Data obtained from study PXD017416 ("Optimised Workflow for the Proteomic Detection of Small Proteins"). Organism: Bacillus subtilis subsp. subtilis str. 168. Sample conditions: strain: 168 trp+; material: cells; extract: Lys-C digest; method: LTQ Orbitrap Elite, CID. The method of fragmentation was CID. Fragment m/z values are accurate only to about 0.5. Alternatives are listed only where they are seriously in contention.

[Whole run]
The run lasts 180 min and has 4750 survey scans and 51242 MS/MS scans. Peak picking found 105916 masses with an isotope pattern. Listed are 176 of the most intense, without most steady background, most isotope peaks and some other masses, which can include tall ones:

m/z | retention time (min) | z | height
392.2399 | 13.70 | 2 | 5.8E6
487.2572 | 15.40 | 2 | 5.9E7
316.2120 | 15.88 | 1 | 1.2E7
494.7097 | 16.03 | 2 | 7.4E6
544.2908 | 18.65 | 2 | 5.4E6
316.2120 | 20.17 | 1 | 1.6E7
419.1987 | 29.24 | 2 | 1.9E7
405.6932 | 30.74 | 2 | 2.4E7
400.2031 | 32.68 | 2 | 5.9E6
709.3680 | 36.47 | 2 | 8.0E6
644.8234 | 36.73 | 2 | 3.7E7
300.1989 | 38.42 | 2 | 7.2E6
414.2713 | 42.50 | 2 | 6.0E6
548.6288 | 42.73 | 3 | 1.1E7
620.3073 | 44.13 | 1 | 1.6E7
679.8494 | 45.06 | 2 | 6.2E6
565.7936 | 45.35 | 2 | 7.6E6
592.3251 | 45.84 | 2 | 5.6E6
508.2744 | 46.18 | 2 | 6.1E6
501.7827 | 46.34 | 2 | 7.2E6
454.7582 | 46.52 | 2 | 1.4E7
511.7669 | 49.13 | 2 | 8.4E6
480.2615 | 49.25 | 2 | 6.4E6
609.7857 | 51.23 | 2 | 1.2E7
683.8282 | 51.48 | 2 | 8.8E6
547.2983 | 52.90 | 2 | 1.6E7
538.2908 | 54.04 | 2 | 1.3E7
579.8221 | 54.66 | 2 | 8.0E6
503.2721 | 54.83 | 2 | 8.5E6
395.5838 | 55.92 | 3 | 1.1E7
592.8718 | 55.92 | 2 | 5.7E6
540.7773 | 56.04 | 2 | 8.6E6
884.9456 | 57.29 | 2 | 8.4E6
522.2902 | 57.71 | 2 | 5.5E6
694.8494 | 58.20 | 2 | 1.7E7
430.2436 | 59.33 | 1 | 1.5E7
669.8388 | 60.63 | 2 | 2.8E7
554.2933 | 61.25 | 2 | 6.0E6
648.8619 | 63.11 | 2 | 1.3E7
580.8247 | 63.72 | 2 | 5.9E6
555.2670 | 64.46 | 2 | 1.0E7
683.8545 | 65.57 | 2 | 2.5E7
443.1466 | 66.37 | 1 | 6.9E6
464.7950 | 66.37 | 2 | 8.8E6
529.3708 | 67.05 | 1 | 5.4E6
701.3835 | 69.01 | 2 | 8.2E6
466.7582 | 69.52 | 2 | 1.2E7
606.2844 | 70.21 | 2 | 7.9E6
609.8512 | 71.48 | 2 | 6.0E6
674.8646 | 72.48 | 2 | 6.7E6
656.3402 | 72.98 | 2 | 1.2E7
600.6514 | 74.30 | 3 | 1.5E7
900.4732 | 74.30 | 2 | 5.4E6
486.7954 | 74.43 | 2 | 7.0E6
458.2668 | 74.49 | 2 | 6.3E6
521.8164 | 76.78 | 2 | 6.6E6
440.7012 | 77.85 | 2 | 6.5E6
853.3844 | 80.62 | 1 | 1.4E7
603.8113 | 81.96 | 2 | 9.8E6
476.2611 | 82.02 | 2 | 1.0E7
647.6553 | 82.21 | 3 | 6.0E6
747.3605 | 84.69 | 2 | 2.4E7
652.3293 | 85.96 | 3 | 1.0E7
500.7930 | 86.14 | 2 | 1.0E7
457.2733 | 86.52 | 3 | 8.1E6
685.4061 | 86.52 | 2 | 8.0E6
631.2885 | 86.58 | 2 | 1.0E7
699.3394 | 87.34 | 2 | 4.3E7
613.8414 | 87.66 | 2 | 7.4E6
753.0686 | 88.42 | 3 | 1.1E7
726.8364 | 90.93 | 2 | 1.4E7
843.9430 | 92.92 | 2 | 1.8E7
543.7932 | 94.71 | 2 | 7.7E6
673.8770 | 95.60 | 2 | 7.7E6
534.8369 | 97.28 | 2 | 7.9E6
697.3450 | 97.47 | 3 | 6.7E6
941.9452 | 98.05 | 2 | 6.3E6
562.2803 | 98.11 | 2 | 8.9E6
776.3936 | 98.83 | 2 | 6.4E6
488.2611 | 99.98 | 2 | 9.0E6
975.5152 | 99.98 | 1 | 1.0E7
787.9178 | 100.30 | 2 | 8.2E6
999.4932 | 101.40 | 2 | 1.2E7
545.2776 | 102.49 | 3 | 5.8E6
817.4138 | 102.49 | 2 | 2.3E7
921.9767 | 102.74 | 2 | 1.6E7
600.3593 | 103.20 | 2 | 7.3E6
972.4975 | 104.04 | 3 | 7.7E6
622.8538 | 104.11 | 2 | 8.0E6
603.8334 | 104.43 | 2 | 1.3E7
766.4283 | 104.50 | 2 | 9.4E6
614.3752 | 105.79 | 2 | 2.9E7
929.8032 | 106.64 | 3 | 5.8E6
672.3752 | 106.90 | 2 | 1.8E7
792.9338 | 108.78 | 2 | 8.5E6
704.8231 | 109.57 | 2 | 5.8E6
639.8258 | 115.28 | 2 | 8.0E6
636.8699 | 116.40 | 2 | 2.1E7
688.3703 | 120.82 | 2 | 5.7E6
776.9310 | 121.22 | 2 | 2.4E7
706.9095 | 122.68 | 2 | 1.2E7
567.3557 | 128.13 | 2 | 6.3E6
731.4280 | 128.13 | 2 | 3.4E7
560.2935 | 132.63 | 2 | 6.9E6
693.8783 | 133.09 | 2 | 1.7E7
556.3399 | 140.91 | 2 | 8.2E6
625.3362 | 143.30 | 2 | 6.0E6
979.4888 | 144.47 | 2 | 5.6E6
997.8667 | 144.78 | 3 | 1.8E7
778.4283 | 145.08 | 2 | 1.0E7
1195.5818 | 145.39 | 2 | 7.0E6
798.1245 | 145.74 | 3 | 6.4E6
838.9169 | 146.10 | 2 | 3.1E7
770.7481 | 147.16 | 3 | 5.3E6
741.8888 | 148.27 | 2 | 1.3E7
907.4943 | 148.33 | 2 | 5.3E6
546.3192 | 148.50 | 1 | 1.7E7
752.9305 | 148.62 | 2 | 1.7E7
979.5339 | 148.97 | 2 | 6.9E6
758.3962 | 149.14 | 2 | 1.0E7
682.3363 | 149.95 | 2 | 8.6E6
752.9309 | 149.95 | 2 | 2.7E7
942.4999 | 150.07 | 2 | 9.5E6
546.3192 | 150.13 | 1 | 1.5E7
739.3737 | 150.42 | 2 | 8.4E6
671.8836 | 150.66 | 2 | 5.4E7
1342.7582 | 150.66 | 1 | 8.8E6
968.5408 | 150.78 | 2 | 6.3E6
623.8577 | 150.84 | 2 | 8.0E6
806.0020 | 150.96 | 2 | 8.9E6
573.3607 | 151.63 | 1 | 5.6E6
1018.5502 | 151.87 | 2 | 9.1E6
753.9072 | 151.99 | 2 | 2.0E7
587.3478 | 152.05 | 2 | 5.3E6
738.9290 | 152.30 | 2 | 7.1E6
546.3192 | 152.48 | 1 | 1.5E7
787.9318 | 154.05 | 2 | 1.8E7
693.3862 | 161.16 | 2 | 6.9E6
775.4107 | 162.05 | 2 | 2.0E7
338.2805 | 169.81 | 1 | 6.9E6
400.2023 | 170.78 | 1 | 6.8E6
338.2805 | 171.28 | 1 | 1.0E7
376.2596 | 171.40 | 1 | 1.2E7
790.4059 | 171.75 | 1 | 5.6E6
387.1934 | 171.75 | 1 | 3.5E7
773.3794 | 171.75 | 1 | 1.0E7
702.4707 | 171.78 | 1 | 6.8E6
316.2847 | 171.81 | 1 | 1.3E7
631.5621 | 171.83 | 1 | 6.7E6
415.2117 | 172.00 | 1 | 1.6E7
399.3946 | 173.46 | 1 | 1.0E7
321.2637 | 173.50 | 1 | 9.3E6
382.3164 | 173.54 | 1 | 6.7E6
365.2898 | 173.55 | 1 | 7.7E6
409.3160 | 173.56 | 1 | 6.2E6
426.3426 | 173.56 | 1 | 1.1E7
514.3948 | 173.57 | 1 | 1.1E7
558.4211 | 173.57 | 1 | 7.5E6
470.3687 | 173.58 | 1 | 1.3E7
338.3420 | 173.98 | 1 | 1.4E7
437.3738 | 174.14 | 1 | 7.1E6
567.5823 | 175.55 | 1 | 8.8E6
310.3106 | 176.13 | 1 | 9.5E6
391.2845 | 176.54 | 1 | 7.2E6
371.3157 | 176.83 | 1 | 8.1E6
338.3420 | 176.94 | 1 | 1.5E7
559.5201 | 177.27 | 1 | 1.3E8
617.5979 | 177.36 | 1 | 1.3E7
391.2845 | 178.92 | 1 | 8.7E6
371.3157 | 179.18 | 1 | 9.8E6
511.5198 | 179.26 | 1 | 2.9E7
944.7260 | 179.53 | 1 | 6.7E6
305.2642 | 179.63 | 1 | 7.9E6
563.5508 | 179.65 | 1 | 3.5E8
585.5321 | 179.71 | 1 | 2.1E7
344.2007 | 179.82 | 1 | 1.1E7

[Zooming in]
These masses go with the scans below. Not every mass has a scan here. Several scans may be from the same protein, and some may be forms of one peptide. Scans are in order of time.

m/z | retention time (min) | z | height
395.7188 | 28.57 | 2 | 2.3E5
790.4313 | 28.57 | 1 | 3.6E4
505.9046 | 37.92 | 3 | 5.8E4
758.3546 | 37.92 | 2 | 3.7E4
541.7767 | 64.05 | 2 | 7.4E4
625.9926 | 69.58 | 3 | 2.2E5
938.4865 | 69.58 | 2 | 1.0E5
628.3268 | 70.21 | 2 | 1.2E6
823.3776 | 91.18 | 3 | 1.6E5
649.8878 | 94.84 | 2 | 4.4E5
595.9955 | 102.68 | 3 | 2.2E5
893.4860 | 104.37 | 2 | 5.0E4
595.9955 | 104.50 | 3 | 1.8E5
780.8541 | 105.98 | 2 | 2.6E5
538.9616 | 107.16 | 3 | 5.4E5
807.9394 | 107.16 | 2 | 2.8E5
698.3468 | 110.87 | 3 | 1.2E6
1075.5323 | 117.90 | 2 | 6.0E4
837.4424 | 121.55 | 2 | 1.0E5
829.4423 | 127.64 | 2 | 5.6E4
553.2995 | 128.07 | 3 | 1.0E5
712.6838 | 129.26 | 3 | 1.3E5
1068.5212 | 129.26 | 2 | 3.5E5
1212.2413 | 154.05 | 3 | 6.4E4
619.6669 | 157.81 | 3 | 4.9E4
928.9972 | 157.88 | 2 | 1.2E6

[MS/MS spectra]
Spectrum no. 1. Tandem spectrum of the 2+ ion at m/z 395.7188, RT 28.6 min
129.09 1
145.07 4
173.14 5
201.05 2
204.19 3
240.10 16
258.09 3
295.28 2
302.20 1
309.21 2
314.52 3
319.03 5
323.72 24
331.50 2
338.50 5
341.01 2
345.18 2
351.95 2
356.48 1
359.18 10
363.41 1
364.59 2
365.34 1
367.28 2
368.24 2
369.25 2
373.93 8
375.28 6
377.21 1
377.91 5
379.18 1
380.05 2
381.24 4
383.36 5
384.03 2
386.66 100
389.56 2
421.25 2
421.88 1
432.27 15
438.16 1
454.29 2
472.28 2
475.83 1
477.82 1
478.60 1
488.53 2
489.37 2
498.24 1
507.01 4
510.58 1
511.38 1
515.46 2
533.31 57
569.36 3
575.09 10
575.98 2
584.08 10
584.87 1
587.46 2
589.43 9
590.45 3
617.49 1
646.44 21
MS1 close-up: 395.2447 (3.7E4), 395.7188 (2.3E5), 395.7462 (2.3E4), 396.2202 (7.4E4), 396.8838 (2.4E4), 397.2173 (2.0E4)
Peaks accounted for: 204.19 (y2 +GK), 319.03 (y3 +D), 432.27 (y4 +L), 533.31 (y5 +T), 646.44 (y6 +I), 323.72 (y6^2+), 367.28 (y7^2+ +S), 145.07 (b2 +GS), 258.09 (b3 +I), 359.18 (b4 +T), 472.28 (b5 +L), 240.10 (b3-H2O), 454.29 (b5-H2O), 569.36 (b6-H2O), 386.66 (precursor-H2O^2+)
ID: GSITLDGK
Certainty: secure, 99%
From: Vegetative protein 296 (sufC, P80866)

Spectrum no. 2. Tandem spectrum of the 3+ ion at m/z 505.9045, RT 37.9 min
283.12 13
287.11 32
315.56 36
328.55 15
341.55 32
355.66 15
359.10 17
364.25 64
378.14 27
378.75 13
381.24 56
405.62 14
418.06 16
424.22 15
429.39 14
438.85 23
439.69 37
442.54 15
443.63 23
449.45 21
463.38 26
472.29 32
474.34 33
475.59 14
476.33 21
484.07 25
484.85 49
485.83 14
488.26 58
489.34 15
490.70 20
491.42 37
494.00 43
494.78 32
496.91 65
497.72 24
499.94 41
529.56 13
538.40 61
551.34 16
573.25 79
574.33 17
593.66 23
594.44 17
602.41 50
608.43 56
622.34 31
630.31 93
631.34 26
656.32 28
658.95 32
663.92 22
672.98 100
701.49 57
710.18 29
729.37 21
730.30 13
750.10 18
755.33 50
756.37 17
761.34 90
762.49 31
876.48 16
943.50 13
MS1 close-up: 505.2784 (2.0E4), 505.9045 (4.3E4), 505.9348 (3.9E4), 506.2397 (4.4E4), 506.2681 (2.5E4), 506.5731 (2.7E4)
Peaks accounted for: 476.33 (y5), 573.25 (y6 +P), 630.31 (y7 +G), 315.56 (y7^2+), 761.34 (y8 +M), 381.24 (y8^2+), 608.43 (y12^2+), 672.98 (y13^2+ +E), 701.49 (y14^2+ +G), 656.32 (b6), 755.33 (b7 +V), 378.14 (b7^2+), 443.63 (b8^2+ +M), 943.50 (b9 +G), 472.29 (b9^2+), 283.12 (b3-H2O), 463.38 (b9-H2O^2+), 499.94 (precursor-H2O^3+), 574.33 (y6 isotope), 631.34 (y7 isotope), 756.37 (b7 isotope), 762.49 (y8 isotope)
ID: [Carbamidomethyl]-GGEFHAVMGPNGTGK
Certainty: uncertain, 40%
Close rivals: GGE[Carbamidomethyl]FHAVMGPNGTGK [outside chance, 10%]
These differ only in where the modification sits.
From: Vegetative protein 296 (sufC, P80866), if the peptide is right

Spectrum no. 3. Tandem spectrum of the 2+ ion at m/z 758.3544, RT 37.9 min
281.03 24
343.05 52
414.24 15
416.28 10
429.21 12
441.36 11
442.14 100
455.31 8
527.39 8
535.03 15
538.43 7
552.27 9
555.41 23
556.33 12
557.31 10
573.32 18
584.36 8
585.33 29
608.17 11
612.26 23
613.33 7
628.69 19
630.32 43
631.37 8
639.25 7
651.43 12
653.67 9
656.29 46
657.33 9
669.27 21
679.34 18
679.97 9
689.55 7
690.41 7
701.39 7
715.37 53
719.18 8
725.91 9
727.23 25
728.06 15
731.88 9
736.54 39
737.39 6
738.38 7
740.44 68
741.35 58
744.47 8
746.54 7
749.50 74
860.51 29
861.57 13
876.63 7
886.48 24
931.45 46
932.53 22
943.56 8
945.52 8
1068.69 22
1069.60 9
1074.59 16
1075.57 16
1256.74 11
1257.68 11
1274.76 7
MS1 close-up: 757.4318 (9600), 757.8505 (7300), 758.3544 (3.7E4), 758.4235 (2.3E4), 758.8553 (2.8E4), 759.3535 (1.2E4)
Peaks accounted for: 573.32 (y6), 630.32 (y7 +G), 860.51 (y9 +VM), 931.45 (y10 +A), 1068.69 (y11 +H), 535.03 (y11^2+), 701.39 (y14^2+ +GEF), 585.33 (b5), 656.29 (b6 +A), 886.48 (b8 +VM), 943.56 (b9 +G), 555.41 (y6-H2O), 639.25 (b6-NH3), 738.38 (b7-NH3), 749.50 (precursor-H2O^2+), 631.37 (y7 isotope), 657.33 (b6 isotope), 861.57 (y9 isotope), 932.53 (y10 isotope), 1069.60 (y11 isotope)
ID: [Carbamidomethyl]-GGEFHAVMGPNGTGK
Certainty: uncertain, 60%
Close rivals: GGE[Carbamidomethyl]FHAVMGPNGTGK [outside chance, 5%]
These differ only in where the modification sits.
From: Vegetative protein 296 (sufC, P80866), if the peptide is right

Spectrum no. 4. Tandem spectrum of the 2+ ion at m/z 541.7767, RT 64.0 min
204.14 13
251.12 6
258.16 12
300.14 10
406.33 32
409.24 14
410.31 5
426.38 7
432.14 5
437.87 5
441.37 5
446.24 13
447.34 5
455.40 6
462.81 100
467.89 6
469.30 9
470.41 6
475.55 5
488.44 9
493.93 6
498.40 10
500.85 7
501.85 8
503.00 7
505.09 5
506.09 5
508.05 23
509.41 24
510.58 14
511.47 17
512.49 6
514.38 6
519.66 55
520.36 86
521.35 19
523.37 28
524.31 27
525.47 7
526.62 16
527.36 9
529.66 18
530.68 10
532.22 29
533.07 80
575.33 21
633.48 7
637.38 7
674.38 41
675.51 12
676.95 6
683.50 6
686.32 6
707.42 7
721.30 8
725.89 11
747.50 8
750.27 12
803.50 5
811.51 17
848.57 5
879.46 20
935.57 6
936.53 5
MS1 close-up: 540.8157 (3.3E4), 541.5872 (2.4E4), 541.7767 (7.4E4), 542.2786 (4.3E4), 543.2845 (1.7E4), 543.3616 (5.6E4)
Peaks accounted for: 204.14 (y2 +GK), 446.24 (y4 +IE), 575.33 (y5 +E), 674.38 (y6 +V), 811.51 (y7 +H), 406.33 (y7^2+), 462.81 (y8^2+ +L), 409.24 (b3 +[Carbamyl]-DLH), 637.38 (b5 +VE), 750.27 (b6 +I), 879.46 (b7 +E), 533.07 (precursor-H2O^2+), 410.31 (b3 isotope), 447.34 (y4 isotope), 675.51 (y6 isotope)
ID: [Carbamyl]-DLHVEIEGK
Certainty: favoured, 80%
From: Vegetative protein 296 (sufC, P80866), if the peptide is right

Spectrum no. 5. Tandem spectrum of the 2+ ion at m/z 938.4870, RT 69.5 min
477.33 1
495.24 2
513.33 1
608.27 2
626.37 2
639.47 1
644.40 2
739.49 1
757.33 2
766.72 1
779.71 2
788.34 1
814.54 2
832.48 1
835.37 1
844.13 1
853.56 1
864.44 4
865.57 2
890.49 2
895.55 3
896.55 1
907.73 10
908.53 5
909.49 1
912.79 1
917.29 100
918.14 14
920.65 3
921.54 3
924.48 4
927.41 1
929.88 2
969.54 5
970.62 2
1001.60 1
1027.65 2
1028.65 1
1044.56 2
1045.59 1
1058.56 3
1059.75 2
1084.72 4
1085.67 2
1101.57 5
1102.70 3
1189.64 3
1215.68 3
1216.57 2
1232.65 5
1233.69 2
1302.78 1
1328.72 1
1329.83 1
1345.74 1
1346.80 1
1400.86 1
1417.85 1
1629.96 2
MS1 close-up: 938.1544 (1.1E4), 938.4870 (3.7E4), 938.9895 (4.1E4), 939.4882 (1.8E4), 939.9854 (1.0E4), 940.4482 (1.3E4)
Peaks accounted for: 907.73 (y7), 1044.56 (y8 +H), 1101.57 (y9 +G), 1232.65 (y10 +M), 832.48 (b9), 969.54 (b10 +H), 890.49 (y7-NH3), 1027.65 (y8-NH3), 1084.72 (y9-NH3), 1215.68 (y10-NH3), 626.37 (b7-H2O), 908.53 (y7 isotope), 970.62 (b10 isotope), 1028.65 (y8-NH3 isotope), 1045.59 (y8 isotope), 1085.67 (y9-NH3 isotope), 1102.70 (y9 isotope), 1216.57 (y10-NH3 isotope), 1233.69 (y10 isotope)
ID: STLSAAIMGHPK[Carbamyl]YEVTK
Certainty: probable, 85%
From: Vegetative protein 296 (sufC, P80866)

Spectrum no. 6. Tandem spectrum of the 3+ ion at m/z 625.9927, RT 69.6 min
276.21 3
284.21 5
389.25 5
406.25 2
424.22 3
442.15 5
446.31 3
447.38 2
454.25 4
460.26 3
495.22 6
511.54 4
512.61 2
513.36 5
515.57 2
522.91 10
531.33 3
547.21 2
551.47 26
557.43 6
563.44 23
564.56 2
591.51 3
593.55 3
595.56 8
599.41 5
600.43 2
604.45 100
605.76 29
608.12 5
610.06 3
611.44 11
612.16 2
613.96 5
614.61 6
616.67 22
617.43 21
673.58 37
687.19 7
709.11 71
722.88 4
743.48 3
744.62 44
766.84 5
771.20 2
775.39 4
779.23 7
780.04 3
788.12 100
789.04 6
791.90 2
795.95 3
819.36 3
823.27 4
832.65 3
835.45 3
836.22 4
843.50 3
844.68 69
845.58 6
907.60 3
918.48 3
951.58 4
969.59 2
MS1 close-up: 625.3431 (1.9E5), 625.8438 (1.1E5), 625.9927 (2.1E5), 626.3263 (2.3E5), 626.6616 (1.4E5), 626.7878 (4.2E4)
Peaks accounted for: -
ID: unknown

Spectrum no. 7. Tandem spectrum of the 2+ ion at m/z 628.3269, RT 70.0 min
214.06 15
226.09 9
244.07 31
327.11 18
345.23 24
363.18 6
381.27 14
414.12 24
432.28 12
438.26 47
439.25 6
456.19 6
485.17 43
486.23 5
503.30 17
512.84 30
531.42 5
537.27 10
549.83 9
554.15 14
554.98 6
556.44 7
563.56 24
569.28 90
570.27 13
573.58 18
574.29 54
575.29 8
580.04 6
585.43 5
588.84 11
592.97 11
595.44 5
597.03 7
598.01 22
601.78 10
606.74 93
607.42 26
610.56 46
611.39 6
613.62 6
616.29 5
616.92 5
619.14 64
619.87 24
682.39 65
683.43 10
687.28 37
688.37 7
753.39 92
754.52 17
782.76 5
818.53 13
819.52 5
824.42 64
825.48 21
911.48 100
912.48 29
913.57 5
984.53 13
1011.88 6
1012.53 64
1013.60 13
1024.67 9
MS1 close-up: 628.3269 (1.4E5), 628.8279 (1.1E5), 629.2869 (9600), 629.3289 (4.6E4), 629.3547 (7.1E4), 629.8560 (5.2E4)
Peaks accounted for: 244.07 (y2 +PK), 381.27 (y3 +H), 438.26 (y4 +G), 569.28 (y5 +M), 682.39 (y6 +I), 753.39 (y7 +A), 824.42 (y8 +A), 911.48 (y9 +S), 456.19 (y9^2+), 1024.67 (y10 +L), 512.84 (y10^2+), 563.56 (y11^2+ +T), 345.23 (b3 +[Carbamyl]-STL), 432.28 (b4 +S), 503.30 (b5 +A), 574.29 (b6 +A), 687.28 (b7 +I), 818.53 (b8 +M), 1012.53 (b10 +GH), 226.09 (y2-H2O), 363.18 (y3-H2O), 214.06 (b2-H2O), 327.11 (b3-H2O), 414.12 (b4-H2O), 485.17 (b5-H2O), 984.53 (a10), 619.14 (precursor-H2O^2+), 439.25 (y4 isotope), 570.27 (y5 isotope), 575.29 (b6 isotope), 683.43 (y6 isotope), 688.37 (b7 isotope), 754.52 (y7 isotope), 819.52 (b8 isotope), 825.48 (y8 isotope), 912.48 (y9 isotope), 1013.60 (b10 isotope)
ID: [Carbamyl]-STLSAAIMGHPK
Certainty: probable, 90%
From: Vegetative protein 296 (sufC, P80866)

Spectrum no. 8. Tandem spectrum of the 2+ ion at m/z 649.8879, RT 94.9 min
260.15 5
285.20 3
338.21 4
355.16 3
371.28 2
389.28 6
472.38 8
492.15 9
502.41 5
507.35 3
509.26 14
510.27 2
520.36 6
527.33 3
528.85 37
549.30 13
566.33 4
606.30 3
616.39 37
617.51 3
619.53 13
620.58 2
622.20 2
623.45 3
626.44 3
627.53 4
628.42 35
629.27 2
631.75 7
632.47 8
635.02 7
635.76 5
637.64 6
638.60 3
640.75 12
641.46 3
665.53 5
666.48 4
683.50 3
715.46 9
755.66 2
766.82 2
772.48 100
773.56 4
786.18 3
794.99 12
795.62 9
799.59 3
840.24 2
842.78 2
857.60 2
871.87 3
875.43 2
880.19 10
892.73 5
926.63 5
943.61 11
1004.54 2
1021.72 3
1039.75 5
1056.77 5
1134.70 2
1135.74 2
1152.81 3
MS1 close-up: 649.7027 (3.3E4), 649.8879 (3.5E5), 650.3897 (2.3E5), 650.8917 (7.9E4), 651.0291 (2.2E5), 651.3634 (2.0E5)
Peaks accounted for: 260.15 (y2 +IK), 389.28 (y3 +E), 502.41 (y4 +L), 616.39 (y5 +N), 715.46 (y6 +V), 772.48 (y7 +G), 943.61 (y8 +K[Carbamyl]), 472.38 (y8^2+), 1056.77 (y9 +L), 528.85 (y9^2+), 527.33 (b4), 683.50 (b6 +GV), 371.28 (y3-H2O), 926.63 (y8-NH3), 338.21 (b3-H2O), 509.26 (b4-H2O), 566.33 (b5-H2O), 1134.70 (b10-H2O), 640.75 (precursor-H2O^2+), 617.51 (y5 isotope), 773.56 (y7 isotope)
ID: EILK[Carbamyl]GVNLEIK
Certainty: probable, 90%
From: Vegetative protein 296 (sufC, P80866)

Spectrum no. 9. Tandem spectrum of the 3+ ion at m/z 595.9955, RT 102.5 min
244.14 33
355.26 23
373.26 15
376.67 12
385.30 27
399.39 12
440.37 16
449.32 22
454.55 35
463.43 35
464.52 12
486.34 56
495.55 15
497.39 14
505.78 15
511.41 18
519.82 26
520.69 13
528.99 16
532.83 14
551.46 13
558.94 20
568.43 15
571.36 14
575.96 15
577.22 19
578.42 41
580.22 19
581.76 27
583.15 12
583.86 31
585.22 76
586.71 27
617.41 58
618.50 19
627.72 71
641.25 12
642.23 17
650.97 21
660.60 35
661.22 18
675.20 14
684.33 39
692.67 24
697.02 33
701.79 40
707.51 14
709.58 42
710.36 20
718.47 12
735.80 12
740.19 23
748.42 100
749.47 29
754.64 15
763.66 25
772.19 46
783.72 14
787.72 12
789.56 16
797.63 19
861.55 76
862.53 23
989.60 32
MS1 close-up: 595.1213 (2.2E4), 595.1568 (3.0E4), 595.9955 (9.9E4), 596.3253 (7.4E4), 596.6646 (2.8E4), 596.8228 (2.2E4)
Peaks accounted for: 244.14 (y2 +PK), 373.26 (y3 +E), 486.34 (y4 +I), 617.41 (y5 +M), 748.42 (y6 +M), 861.55 (y7 +L), 989.60 (y8 +Q), 495.55 (y8^2+), 571.36 (b4), 684.33 (b5 +I), 797.63 (b6 +L), 399.39 (b6^2+), 463.43 (b7^2+ +Q), 519.82 (b8^2+ +L), 585.22 (b9^2+ +M), 650.97 (b10^2+ +M), 707.51 (b11^2+ +I), 772.19 (b12^2+ +E), 355.26 (y3-H2O), 618.50 (y5 isotope), 749.47 (y6 isotope), 862.53 (y7 isotope)
ID: K[Carbamyl]RNEILQLMMIEPK
Certainty: uncertain, 40%
Close rivals: [Carbamyl]-KRNEILQLMMIEPK [uncertain, 40%]
These differ only in where the modification sits.
From: Vegetative protein 296 (sufC, P80866), if the peptide is right

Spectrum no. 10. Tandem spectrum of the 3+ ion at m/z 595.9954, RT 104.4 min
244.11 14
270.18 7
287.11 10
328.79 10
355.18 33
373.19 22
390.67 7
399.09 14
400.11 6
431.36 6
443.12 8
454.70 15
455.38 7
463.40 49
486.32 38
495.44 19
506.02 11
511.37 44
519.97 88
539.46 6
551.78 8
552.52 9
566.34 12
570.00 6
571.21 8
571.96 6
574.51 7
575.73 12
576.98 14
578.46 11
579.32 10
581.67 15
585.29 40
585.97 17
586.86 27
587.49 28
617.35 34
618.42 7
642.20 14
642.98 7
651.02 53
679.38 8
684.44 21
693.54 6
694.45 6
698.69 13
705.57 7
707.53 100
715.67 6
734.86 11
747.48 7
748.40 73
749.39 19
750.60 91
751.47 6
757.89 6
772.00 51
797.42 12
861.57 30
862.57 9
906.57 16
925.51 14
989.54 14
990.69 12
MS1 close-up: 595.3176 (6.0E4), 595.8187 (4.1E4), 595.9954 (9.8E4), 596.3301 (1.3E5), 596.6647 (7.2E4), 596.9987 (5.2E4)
Peaks accounted for: -
ID: not identified

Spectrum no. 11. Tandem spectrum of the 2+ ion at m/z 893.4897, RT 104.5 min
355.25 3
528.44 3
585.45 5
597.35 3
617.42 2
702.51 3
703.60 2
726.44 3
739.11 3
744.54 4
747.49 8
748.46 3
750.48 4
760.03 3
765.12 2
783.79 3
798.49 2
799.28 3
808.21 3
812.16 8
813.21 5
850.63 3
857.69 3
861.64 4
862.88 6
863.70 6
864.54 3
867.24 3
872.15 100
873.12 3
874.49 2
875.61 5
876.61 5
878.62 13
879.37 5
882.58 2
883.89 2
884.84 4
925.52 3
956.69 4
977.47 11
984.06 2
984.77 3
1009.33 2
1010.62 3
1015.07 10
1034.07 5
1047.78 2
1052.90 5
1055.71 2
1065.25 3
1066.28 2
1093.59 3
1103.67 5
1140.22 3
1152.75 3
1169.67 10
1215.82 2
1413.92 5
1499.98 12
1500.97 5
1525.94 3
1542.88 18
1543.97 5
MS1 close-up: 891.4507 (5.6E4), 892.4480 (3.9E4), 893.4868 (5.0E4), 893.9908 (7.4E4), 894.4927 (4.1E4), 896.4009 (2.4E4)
Peaks accounted for: 617.42 (y5), 861.64 (y7 +LM), 1215.82 (y10 +ILQ), 808.21 (y13^2+ +RNE), 925.52 (b7), 1169.67 (b9 +LM), 1413.92 (b11 +MI), 1542.88 (b12 +E), 355.25 (y3-H2O), 1152.75 (b9-NH3), 1525.94 (b12-NH3), 1543.97 (b12 isotope)
ID: K[Carbamyl]RNEILQLMMIEPK
Certainty: favoured, 75%
Close rivals: [Carbamyl]-KRNEILQLMMIEPK [outside chance, 10%]
These differ only in where the modification sits.
From: Vegetative protein 296 (sufC, P80866)

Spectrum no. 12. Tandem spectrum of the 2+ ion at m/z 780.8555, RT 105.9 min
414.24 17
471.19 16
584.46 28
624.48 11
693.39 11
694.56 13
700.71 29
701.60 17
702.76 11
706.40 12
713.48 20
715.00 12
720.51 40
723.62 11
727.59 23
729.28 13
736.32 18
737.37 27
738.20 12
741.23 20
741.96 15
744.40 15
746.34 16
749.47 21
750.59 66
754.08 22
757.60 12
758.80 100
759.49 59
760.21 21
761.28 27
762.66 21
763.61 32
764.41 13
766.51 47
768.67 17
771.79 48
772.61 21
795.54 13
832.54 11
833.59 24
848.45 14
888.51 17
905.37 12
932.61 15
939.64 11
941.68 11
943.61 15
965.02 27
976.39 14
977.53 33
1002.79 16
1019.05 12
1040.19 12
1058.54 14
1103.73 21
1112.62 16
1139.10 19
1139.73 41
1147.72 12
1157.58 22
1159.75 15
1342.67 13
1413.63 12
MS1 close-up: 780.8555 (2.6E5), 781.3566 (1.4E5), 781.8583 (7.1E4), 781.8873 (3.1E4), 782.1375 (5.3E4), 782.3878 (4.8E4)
Peaks accounted for: 848.45 (y8), 977.53 (y9 +E), 1147.72 (y11 +GI), 414.24 (b3 +[Carbamyl]-QEL), 471.19 (b4 +G), 584.46 (b5 +I), 713.48 (b6 +E), 1058.54 (b9 +DET), 1157.58 (b10 +V), 1342.67 (b12 +GQ), 939.64 (b8-H2O), 1139.73 (b10-H2O), 771.79 (precursor-H2O^2+)
ID: [Carbamyl]-QELGIEDETVGQEA
Certainty: probable, 90%
From: Vegetative protein 296 (sufC, P80866)

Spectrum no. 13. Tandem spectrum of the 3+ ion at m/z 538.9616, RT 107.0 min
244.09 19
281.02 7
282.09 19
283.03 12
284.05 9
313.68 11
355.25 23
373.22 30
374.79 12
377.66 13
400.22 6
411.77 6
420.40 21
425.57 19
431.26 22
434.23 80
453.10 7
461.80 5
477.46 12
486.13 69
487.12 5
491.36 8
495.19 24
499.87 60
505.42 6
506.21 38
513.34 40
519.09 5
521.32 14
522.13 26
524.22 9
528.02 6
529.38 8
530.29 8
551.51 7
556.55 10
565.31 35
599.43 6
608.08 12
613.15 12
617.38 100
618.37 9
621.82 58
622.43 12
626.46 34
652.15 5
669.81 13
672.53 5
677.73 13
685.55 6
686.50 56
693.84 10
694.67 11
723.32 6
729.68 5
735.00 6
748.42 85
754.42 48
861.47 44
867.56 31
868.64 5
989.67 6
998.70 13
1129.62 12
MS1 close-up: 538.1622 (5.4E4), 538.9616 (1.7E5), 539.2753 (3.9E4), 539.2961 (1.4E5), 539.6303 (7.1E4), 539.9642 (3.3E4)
Peaks accounted for: 373.22 (y3 +EPK), 617.38 (y5 +MI), 748.42 (y6 +M), 374.79 (y6^2+), 861.47 (y7 +L), 431.26 (y7^2+), 989.67 (y8 +Q), 495.19 (y8^2+), 400.22 (b3 +RNE), 513.34 (b4 +I), 626.46 (b5 +L), 313.68 (b5^2+), 754.42 (b6 +Q), 377.66 (b6^2+), 867.56 (b7 +L), 434.23 (b7^2+), 998.70 (b8 +M), 499.87 (b8^2+), 1129.62 (b9 +M), 565.31 (b9^2+), 621.82 (b10^2+ +I), 686.50 (b11^2+ +E), 735.00 (b12^2+ +P), 355.25 (y3-H2O), 556.55 (b9-H2O^2+), 244.09 (y2 or y4^2+), 618.37 (y5 isotope), 868.64 (b7 isotope)
ID: RNEILQLMMIEPK
Certainty: secure, 99%
From: Vegetative protein 296 (sufC, P80866)

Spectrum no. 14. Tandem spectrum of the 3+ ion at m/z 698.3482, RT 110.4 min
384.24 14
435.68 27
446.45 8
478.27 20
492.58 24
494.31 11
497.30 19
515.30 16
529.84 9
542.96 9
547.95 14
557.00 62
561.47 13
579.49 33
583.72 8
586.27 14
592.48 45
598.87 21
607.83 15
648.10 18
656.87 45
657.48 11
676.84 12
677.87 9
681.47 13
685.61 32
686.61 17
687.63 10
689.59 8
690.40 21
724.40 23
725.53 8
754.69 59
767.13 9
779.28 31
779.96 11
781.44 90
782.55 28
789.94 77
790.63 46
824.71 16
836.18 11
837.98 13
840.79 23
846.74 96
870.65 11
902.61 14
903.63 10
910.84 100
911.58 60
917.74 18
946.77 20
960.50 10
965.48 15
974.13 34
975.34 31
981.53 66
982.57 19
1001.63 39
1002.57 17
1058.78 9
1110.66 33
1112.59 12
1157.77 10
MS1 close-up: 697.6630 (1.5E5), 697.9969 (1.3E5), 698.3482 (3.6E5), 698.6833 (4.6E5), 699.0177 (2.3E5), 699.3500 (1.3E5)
Peaks accounted for: 446.45 (y3 +WIK), 561.47 (y4 +D), 724.40 (y5 +Y), 781.44 (y6 +G), 981.53 (y8 +AE), 1110.66 (y9 +E), 690.40 (y11^2+ +RL), 754.69 (y12^2+ +Q), 789.94 (y13^2+ +A), 846.74 (y14^2+ +L), 910.84 (y15^2+ +E), 946.77 (y16^2+ +A), 515.30 (b6), 586.27 (b7 +A), 435.68 (b9^2+ +QR), 492.58 (b10^2+ +L), 1112.59 (b11 +E), 557.00 (b11^2+), 592.48 (b12^2+ +A), 656.87 (b13^2+ +E), 685.61 (b14^2+ +G), 767.13 (b15^2+ +Y), 824.71 (b16^2+ +D), 917.74 (b17^2+ +W), 974.13 (b18^2+ +I), 384.24 (b5-H2O), 497.30 (b6-H2O), 547.95 (b11-H2O^2+), 725.53 (y5 isotope), 782.55 (y6 isotope), 982.57 (y8 isotope)
ID: SGGAELAQRLEAEGYDWIK
Certainty: secure, 99%
From: Vegetative protein 296 (sufC, P80866)

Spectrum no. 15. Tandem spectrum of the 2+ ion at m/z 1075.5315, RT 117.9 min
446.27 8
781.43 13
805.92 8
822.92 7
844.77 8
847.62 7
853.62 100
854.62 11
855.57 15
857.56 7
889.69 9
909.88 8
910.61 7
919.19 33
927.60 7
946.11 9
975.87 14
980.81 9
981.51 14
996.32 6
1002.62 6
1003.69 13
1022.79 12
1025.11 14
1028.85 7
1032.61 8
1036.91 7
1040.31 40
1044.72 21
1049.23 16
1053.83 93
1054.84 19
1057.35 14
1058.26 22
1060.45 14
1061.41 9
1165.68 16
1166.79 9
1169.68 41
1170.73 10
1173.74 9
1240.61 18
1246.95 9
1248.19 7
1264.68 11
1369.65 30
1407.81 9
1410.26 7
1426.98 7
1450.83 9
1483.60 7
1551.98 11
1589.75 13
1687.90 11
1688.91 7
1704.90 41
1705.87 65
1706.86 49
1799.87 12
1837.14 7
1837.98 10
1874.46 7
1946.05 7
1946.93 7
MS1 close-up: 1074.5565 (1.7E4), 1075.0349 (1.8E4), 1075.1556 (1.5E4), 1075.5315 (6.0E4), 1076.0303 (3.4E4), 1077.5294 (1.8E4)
Compared with scan 14, the neutral mass is about 57.03 Da heavier. Recurring here: that scan's y3, y6 and y8. Shifted by that mass, divided by the ion's charge: scan 14's b11 to 1169.68, b17^2+ to 946.11, b18^2+ to 1002.62.
Peaks accounted for: 446.27 (y3 +WIK), 781.43 (y6 +GYD), 981.51 (y8 +AE), 1003.69 (y18^2+), 927.60 (b9), 1169.68 (b11 +LE), 1240.61 (b12 +A), 1369.65 (b13 +E), 1589.75 (b15 +GY), 1704.90 (b16 +D), 946.11 (b17^2+ +W), 1002.62 (b18^2+ +I), 1170.73 (b11 isotope)
ID: [Carbamidomethyl]-SGGAELAQRLEAEGYDWIK
Certainty: uncertain, 55%
From: Vegetative protein 296 (sufC, P80866), if the peptide is right

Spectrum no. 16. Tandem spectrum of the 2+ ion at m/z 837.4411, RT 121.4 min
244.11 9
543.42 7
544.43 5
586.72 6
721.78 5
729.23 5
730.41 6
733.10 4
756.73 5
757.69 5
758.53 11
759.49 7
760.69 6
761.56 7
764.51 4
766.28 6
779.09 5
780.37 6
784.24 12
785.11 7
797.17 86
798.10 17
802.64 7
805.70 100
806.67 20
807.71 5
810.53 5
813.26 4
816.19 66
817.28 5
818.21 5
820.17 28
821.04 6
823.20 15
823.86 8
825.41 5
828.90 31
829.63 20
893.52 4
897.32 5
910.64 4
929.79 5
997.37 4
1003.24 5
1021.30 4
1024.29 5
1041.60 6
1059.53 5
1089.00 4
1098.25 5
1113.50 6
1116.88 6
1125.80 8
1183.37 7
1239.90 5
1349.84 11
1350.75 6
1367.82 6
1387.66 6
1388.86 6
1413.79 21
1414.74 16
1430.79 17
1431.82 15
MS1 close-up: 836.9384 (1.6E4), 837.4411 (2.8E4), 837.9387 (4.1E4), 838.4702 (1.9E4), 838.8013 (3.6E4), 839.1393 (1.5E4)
Peaks accounted for: -
ID: none found

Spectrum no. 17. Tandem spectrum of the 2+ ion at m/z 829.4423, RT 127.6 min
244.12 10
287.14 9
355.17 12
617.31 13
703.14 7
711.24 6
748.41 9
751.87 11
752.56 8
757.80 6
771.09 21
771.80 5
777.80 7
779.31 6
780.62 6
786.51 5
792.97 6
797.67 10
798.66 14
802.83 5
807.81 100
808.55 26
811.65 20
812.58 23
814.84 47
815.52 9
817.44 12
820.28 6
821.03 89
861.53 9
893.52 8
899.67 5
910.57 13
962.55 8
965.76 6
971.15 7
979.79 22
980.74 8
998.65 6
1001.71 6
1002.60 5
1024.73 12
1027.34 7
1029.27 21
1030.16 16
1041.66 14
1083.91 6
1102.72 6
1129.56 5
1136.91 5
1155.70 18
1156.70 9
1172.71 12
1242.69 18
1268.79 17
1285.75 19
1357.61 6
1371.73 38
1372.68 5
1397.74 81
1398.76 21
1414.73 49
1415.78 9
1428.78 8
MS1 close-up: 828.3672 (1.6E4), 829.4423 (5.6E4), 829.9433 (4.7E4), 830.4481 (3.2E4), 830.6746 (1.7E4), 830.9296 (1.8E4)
Peaks accounted for: 244.12 (y2 +PK), 617.31 (y5 +MIE), 748.41 (y6 +M), 861.53 (y7 +L), 1102.72 (y9 +LQ), 910.57 (b7), 1041.66 (b8 +M), 1172.71 (b9 +M), 1285.75 (b10 +I), 1414.73 (b11 +E), 355.17 (y3-H2O), 779.31 (b6-H2O), 893.52 (b7-NH3), 1155.70 (b9-NH3), 1268.79 (b10-NH3), 1397.74 (b11-NH3), 1156.70 (b9-NH3 isotope), 1398.76 (b11-NH3 isotope), 1415.78 (b11 isotope)
ID: [Carbamyl]-RNEILQLMMIEPK
Certainty: uncertain, 45%
From: Vegetative protein 296 (sufC, P80866), if the peptide is right

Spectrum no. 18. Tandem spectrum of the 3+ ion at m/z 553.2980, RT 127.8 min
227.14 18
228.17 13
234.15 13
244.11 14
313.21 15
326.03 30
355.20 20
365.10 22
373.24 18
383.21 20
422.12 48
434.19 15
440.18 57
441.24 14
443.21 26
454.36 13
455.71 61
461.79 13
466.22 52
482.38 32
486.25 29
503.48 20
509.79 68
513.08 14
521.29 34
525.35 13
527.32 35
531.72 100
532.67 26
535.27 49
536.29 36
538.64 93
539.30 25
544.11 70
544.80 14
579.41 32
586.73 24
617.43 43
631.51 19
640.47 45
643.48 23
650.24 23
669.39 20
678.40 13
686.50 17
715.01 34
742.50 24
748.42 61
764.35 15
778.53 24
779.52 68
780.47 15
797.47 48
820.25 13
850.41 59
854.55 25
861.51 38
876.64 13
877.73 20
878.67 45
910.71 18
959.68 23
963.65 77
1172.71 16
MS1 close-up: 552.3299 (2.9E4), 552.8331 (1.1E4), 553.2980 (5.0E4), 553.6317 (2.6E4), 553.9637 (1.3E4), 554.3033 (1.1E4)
Relative to scan 13, this peptide measures about 43.01 Da heavier. Recurring here: that scan's y3, y5, y6 and y7. Shifted by that mass, divided by the ion's charge: that scan's b3 to 443.21, b5 to 669.39, b6 to 797.47, b7 to 910.71, b7^2+ to 455.71.
Peaks accounted for: 244.11 (y2 +PK), 373.24 (y3 +E), 486.25 (y4 +I), 617.43 (y5 +M), 748.42 (y6 +M), 861.51 (y7 +L), 443.21 (b3 +[Carbamyl]-RNE), 669.39 (b5 +IL), 797.47 (b6 +Q), 910.71 (b7 +L), 455.71 (b7^2+), 521.29 (b8^2+ +M), 1172.71 (b9 +M), 586.73 (b9^2+), 643.48 (b10^2+ +I), 227.14 (y2-NH3), 355.20 (y3-H2O), 539.30 (b4-NH3)
ID: [Carbamyl]-RNEILQLMMIEPK
Certainty: favoured, 70%
From: Vegetative protein 296 (sufC, P80866), if the peptide is right

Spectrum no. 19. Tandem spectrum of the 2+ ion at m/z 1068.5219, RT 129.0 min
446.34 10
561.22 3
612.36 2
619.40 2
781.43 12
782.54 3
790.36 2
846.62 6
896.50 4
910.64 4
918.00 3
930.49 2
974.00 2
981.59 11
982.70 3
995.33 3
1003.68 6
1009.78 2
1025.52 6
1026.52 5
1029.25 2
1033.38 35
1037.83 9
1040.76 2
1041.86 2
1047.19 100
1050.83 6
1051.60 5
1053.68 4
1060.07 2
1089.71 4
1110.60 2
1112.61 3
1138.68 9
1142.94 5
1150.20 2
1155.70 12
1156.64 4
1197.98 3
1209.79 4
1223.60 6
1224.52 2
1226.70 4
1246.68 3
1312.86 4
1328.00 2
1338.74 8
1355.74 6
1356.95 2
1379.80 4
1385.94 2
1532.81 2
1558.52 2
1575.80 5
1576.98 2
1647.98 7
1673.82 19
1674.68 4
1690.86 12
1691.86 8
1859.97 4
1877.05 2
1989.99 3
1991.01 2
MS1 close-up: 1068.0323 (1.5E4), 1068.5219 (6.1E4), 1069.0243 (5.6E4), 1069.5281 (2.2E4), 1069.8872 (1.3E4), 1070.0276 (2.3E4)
Compared with scan 14, the neutral mass is about 43.01 Da heavier. Recurring here: scan 14's y3, y4, y6, y8, y9 and y14^2+. Moved by the same mass: that scan's b11 to 1155.70.
Peaks accounted for: 446.34 (y3 +WIK), 561.22 (y4 +D), 781.43 (y6 +GY), 981.59 (y8 +AE), 1110.60 (y9 +E), 1223.60 (y10 +L), 1379.80 (y11 +R), 846.62 (y14^2+ +LAQ), 1003.68 (y18^2+), 1155.70 (b11), 1226.70 (b12 +A), 1355.74 (b13 +E), 1575.80 (b15 +GY), 1690.86 (b16 +D), 1989.99 (b18 +WI), 896.50 (b9-NH3), 1138.68 (b11-NH3), 1338.74 (b13-NH3), 1673.82 (b16-NH3), 1859.97 (b17-NH3), 782.54 (y6 isotope), 982.70 (y8 isotope), 1156.64 (b11 isotope), 1224.52 (y10 isotope), 1576.98 (b15 isotope), 1674.68 (b16-NH3 isotope), 1991.01 (b18 isotope)
ID: [Carbamyl]-SGGAELAQRLEAEGYDWIK
Certainty: probable, 85%
From: Vegetative protein 296 (sufC, P80866)

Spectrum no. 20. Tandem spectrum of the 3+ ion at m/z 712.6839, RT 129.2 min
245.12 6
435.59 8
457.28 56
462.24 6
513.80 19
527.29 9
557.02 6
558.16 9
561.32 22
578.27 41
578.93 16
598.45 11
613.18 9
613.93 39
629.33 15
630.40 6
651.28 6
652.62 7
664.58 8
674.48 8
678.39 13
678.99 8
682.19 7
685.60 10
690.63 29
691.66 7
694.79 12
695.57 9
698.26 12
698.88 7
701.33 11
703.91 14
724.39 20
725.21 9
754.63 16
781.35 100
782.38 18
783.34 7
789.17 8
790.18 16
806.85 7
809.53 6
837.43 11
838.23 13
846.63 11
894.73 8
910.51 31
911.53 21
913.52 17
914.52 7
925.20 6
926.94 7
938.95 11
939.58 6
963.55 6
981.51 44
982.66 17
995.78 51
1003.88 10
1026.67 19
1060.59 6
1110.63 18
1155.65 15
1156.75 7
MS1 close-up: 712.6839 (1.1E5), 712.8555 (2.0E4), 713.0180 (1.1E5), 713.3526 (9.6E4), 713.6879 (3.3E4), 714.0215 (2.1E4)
The same neutral mass as scan 19, in a different charge state and at about the same time. The peaks in common include that scan's b11, y4, y6, y8, y9, y14^2+ and y18^2+.
Peaks accounted for: 561.32 (y4), 724.39 (y5 +Y), 781.35 (y6 +G), 910.51 (y7 +E), 981.51 (y8 +A), 1110.63 (y9 +E), 690.63 (y11^2+ +RL), 754.63 (y12^2+ +Q), 790.18 (y13^2+ +A), 527.29 (y13^3+), 846.63 (y14^2+ +L), 1003.88 (y18^2+), 245.12 (b3 +[Carbamyl]-SGG), 558.16 (b6 +AEL), 629.33 (b7 +A), 913.52 (b9 +QR), 457.28 (b9^2+), 1026.67 (b10 +L), 513.80 (b10^2+), 1155.65 (b11 +E), 578.27 (b11^2+), 613.93 (b12^2+ +A), 678.39 (b13^2+ +E), 938.95 (b17^2+), 995.78 (b18^2+ +I), 963.55 (y8-H2O), 630.40 (b7 isotope), 725.21 (y5 isotope), 782.38 (y6 isotope), 911.53 (y7 isotope), 914.52 (b9 isotope), 982.66 (y8 isotope), 1156.75 (b11 isotope)
ID: [Carbamyl]-SGGAELAQRLEAEGYDWIK
Certainty: probable, 85%
From: Vegetative protein 296 (sufC, P80866)

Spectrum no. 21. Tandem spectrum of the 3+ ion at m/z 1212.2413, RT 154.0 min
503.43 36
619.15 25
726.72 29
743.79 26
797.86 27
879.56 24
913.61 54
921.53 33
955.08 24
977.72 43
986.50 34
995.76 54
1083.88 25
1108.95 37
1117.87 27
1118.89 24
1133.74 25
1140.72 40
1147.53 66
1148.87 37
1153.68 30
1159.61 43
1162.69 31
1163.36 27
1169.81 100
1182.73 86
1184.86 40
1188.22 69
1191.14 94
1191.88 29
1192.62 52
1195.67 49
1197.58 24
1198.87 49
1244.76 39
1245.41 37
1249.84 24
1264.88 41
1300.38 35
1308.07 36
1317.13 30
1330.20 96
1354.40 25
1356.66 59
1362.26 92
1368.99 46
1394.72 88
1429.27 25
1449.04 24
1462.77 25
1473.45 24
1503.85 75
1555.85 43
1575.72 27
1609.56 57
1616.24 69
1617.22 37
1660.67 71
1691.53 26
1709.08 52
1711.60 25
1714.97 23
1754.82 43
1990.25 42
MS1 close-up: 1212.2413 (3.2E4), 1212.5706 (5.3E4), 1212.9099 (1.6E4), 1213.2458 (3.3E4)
Peaks accounted for: 503.43 (y5), 977.72 (y9), 1147.53 (y11 +GI), 1140.72 (y20^2+), 1503.85 (y26^2+), 1660.67 (y29^2+ +ELA), 913.61 (b9), 1575.72 (b15), 1990.25 (b18 +DWI), 995.76 (b18^2+), 1188.22 (b21^2+ +KQE), 1244.76 (b22^2+ +L), 1616.24 (b29^2+), 1709.08 (b31^2+ +GQ), 1163.36 (y32-H2O^3+)
ID: [Carbamyl]-SGGAELAQRLEAEGYDWIKQELGIEDETVGQEA
Certainty: outside chance, 25%
From: Vegetative protein 296 (sufC, P80866), if the peptide is right

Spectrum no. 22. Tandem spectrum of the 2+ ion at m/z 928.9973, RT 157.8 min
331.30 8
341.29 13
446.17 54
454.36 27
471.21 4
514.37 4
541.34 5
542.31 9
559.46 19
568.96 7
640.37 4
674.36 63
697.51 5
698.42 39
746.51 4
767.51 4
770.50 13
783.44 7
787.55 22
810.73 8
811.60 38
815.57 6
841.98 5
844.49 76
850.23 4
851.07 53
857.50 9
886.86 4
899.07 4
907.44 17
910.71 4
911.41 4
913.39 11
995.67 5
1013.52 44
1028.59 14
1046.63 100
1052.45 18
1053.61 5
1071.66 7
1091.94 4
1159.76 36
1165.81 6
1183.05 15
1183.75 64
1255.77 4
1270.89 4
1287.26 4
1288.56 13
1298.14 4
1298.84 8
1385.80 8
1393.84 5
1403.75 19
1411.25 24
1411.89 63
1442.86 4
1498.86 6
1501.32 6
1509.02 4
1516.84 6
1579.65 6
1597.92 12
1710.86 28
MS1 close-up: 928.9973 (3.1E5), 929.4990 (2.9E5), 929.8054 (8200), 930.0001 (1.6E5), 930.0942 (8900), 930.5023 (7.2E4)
Peaks accounted for: 331.30 (y3 +ALK), 446.17 (y4 +D), 559.46 (y5 +I), 674.36 (y6 +D), 787.55 (y7 +L), 844.49 (y8 +G), 1046.63 (y10 +DS), 1159.76 (y11 +I), 1288.56 (y12 +E), 1403.75 (y13 +D), 1516.84 (y14 +L), 815.57 (y15^2+ +I), 851.07 (y16^2+ +A), 341.29 (b3 +[Carbamyl]-IAI), 454.36 (b4 +L), 698.42 (b6 +DE), 811.60 (b7 +I), 1013.52 (b9 +DS), 1183.75 (b11 +GL), 1298.84 (b12 +D), 1411.89 (b13 +I), 1597.92 (b15 +DA), 1710.86 (b16 +L), 542.31 (y5-NH3), 770.50 (y7-NH3), 1028.59 (y10-H2O), 1385.80 (y13-H2O), 841.98 (y16-H2O^2+), 995.67 (b9-H2O), 1052.45 (b10-H2O), 1165.81 (b11-H2O), 1393.84 (b13-H2O), 1579.65 (b15-H2O), 783.44 (a7), 1053.61 (b10-H2O isotope)
ID: [Carbamyl]-IAILDEIDSGLDIDALK
Certainty: probable, 90%
From: Vegetative protein 296 (sufC, P80866)

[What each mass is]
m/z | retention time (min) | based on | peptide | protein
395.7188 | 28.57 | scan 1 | GSITLDGK | sufC
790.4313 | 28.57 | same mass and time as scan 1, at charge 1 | GSITLDGK | sufC
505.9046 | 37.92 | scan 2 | [Carbamidomethyl]-GGEFHAVMGPNGTGK (only a guess) | sufC, if the peptide is right
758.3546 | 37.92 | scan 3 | [Carbamidomethyl]-GGEFHAVMGPNGTGK (uncertain) | sufC, if the peptide is right
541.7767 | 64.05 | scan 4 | [Carbamyl]-DLHVEIEGK (uncertain) | sufC, if the peptide is right
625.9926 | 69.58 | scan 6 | not assigned | -
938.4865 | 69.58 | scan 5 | STLSAAIMGHPK[Carbamyl]YEVTK | sufC
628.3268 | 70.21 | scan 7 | [Carbamyl]-STLSAAIMGHPK | sufC
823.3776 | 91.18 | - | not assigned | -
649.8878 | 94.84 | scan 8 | EILK[Carbamyl]GVNLEIK | sufC
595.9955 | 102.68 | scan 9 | K[Carbamyl]RNEILQLMMIEPK (only a guess) | sufC, if the peptide is right
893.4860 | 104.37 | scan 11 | K[Carbamyl]RNEILQLMMIEPK (site uncertain) | sufC
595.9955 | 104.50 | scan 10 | not assigned | -
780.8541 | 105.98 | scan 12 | [Carbamyl]-QELGIEDETVGQEA | sufC
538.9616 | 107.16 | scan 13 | RNEILQLMMIEPK | sufC
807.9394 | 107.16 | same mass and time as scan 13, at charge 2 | RNEILQLMMIEPK | sufC
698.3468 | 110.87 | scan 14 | SGGAELAQRLEAEGYDWIK | sufC
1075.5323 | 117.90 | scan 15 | [Carbamidomethyl]-SGGAELAQRLEAEGYDWIK (uncertain) | sufC, if the peptide is right
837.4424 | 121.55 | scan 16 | not assigned | -
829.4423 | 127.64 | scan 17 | [Carbamyl]-RNEILQLMMIEPK (only a guess) | sufC, if the peptide is right
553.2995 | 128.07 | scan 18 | [Carbamyl]-RNEILQLMMIEPK (uncertain) | sufC, if the peptide is right
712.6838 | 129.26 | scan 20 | [Carbamyl]-SGGAELAQRLEAEGYDWIK | sufC
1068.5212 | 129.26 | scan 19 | [Carbamyl]-SGGAELAQRLEAEGYDWIK | sufC
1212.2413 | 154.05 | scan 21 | [Carbamyl]-SGGAELAQRLEAEGYDWIKQELGIEDETVGQEA (only a guess) | sufC, if the peptide is right
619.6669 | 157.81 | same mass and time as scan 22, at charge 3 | [Carbamyl]-IAILDEIDSGLDIDALK | sufC
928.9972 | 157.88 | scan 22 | [Carbamyl]-IAILDEIDSGLDIDALK | sufC

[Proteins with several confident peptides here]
- Scans 1, 5, 7, 8, 11, 12, 13, 14, 19, 20 and 22: 9 peptides of Vegetative protein 296 (sufC, P80866). These scans cover residues 19-29, 45-69, 154-184 and 229-261 of its 261 residues. Scans 2, 3, 4, 9, 15, 17, 18 and 21 may belong here too.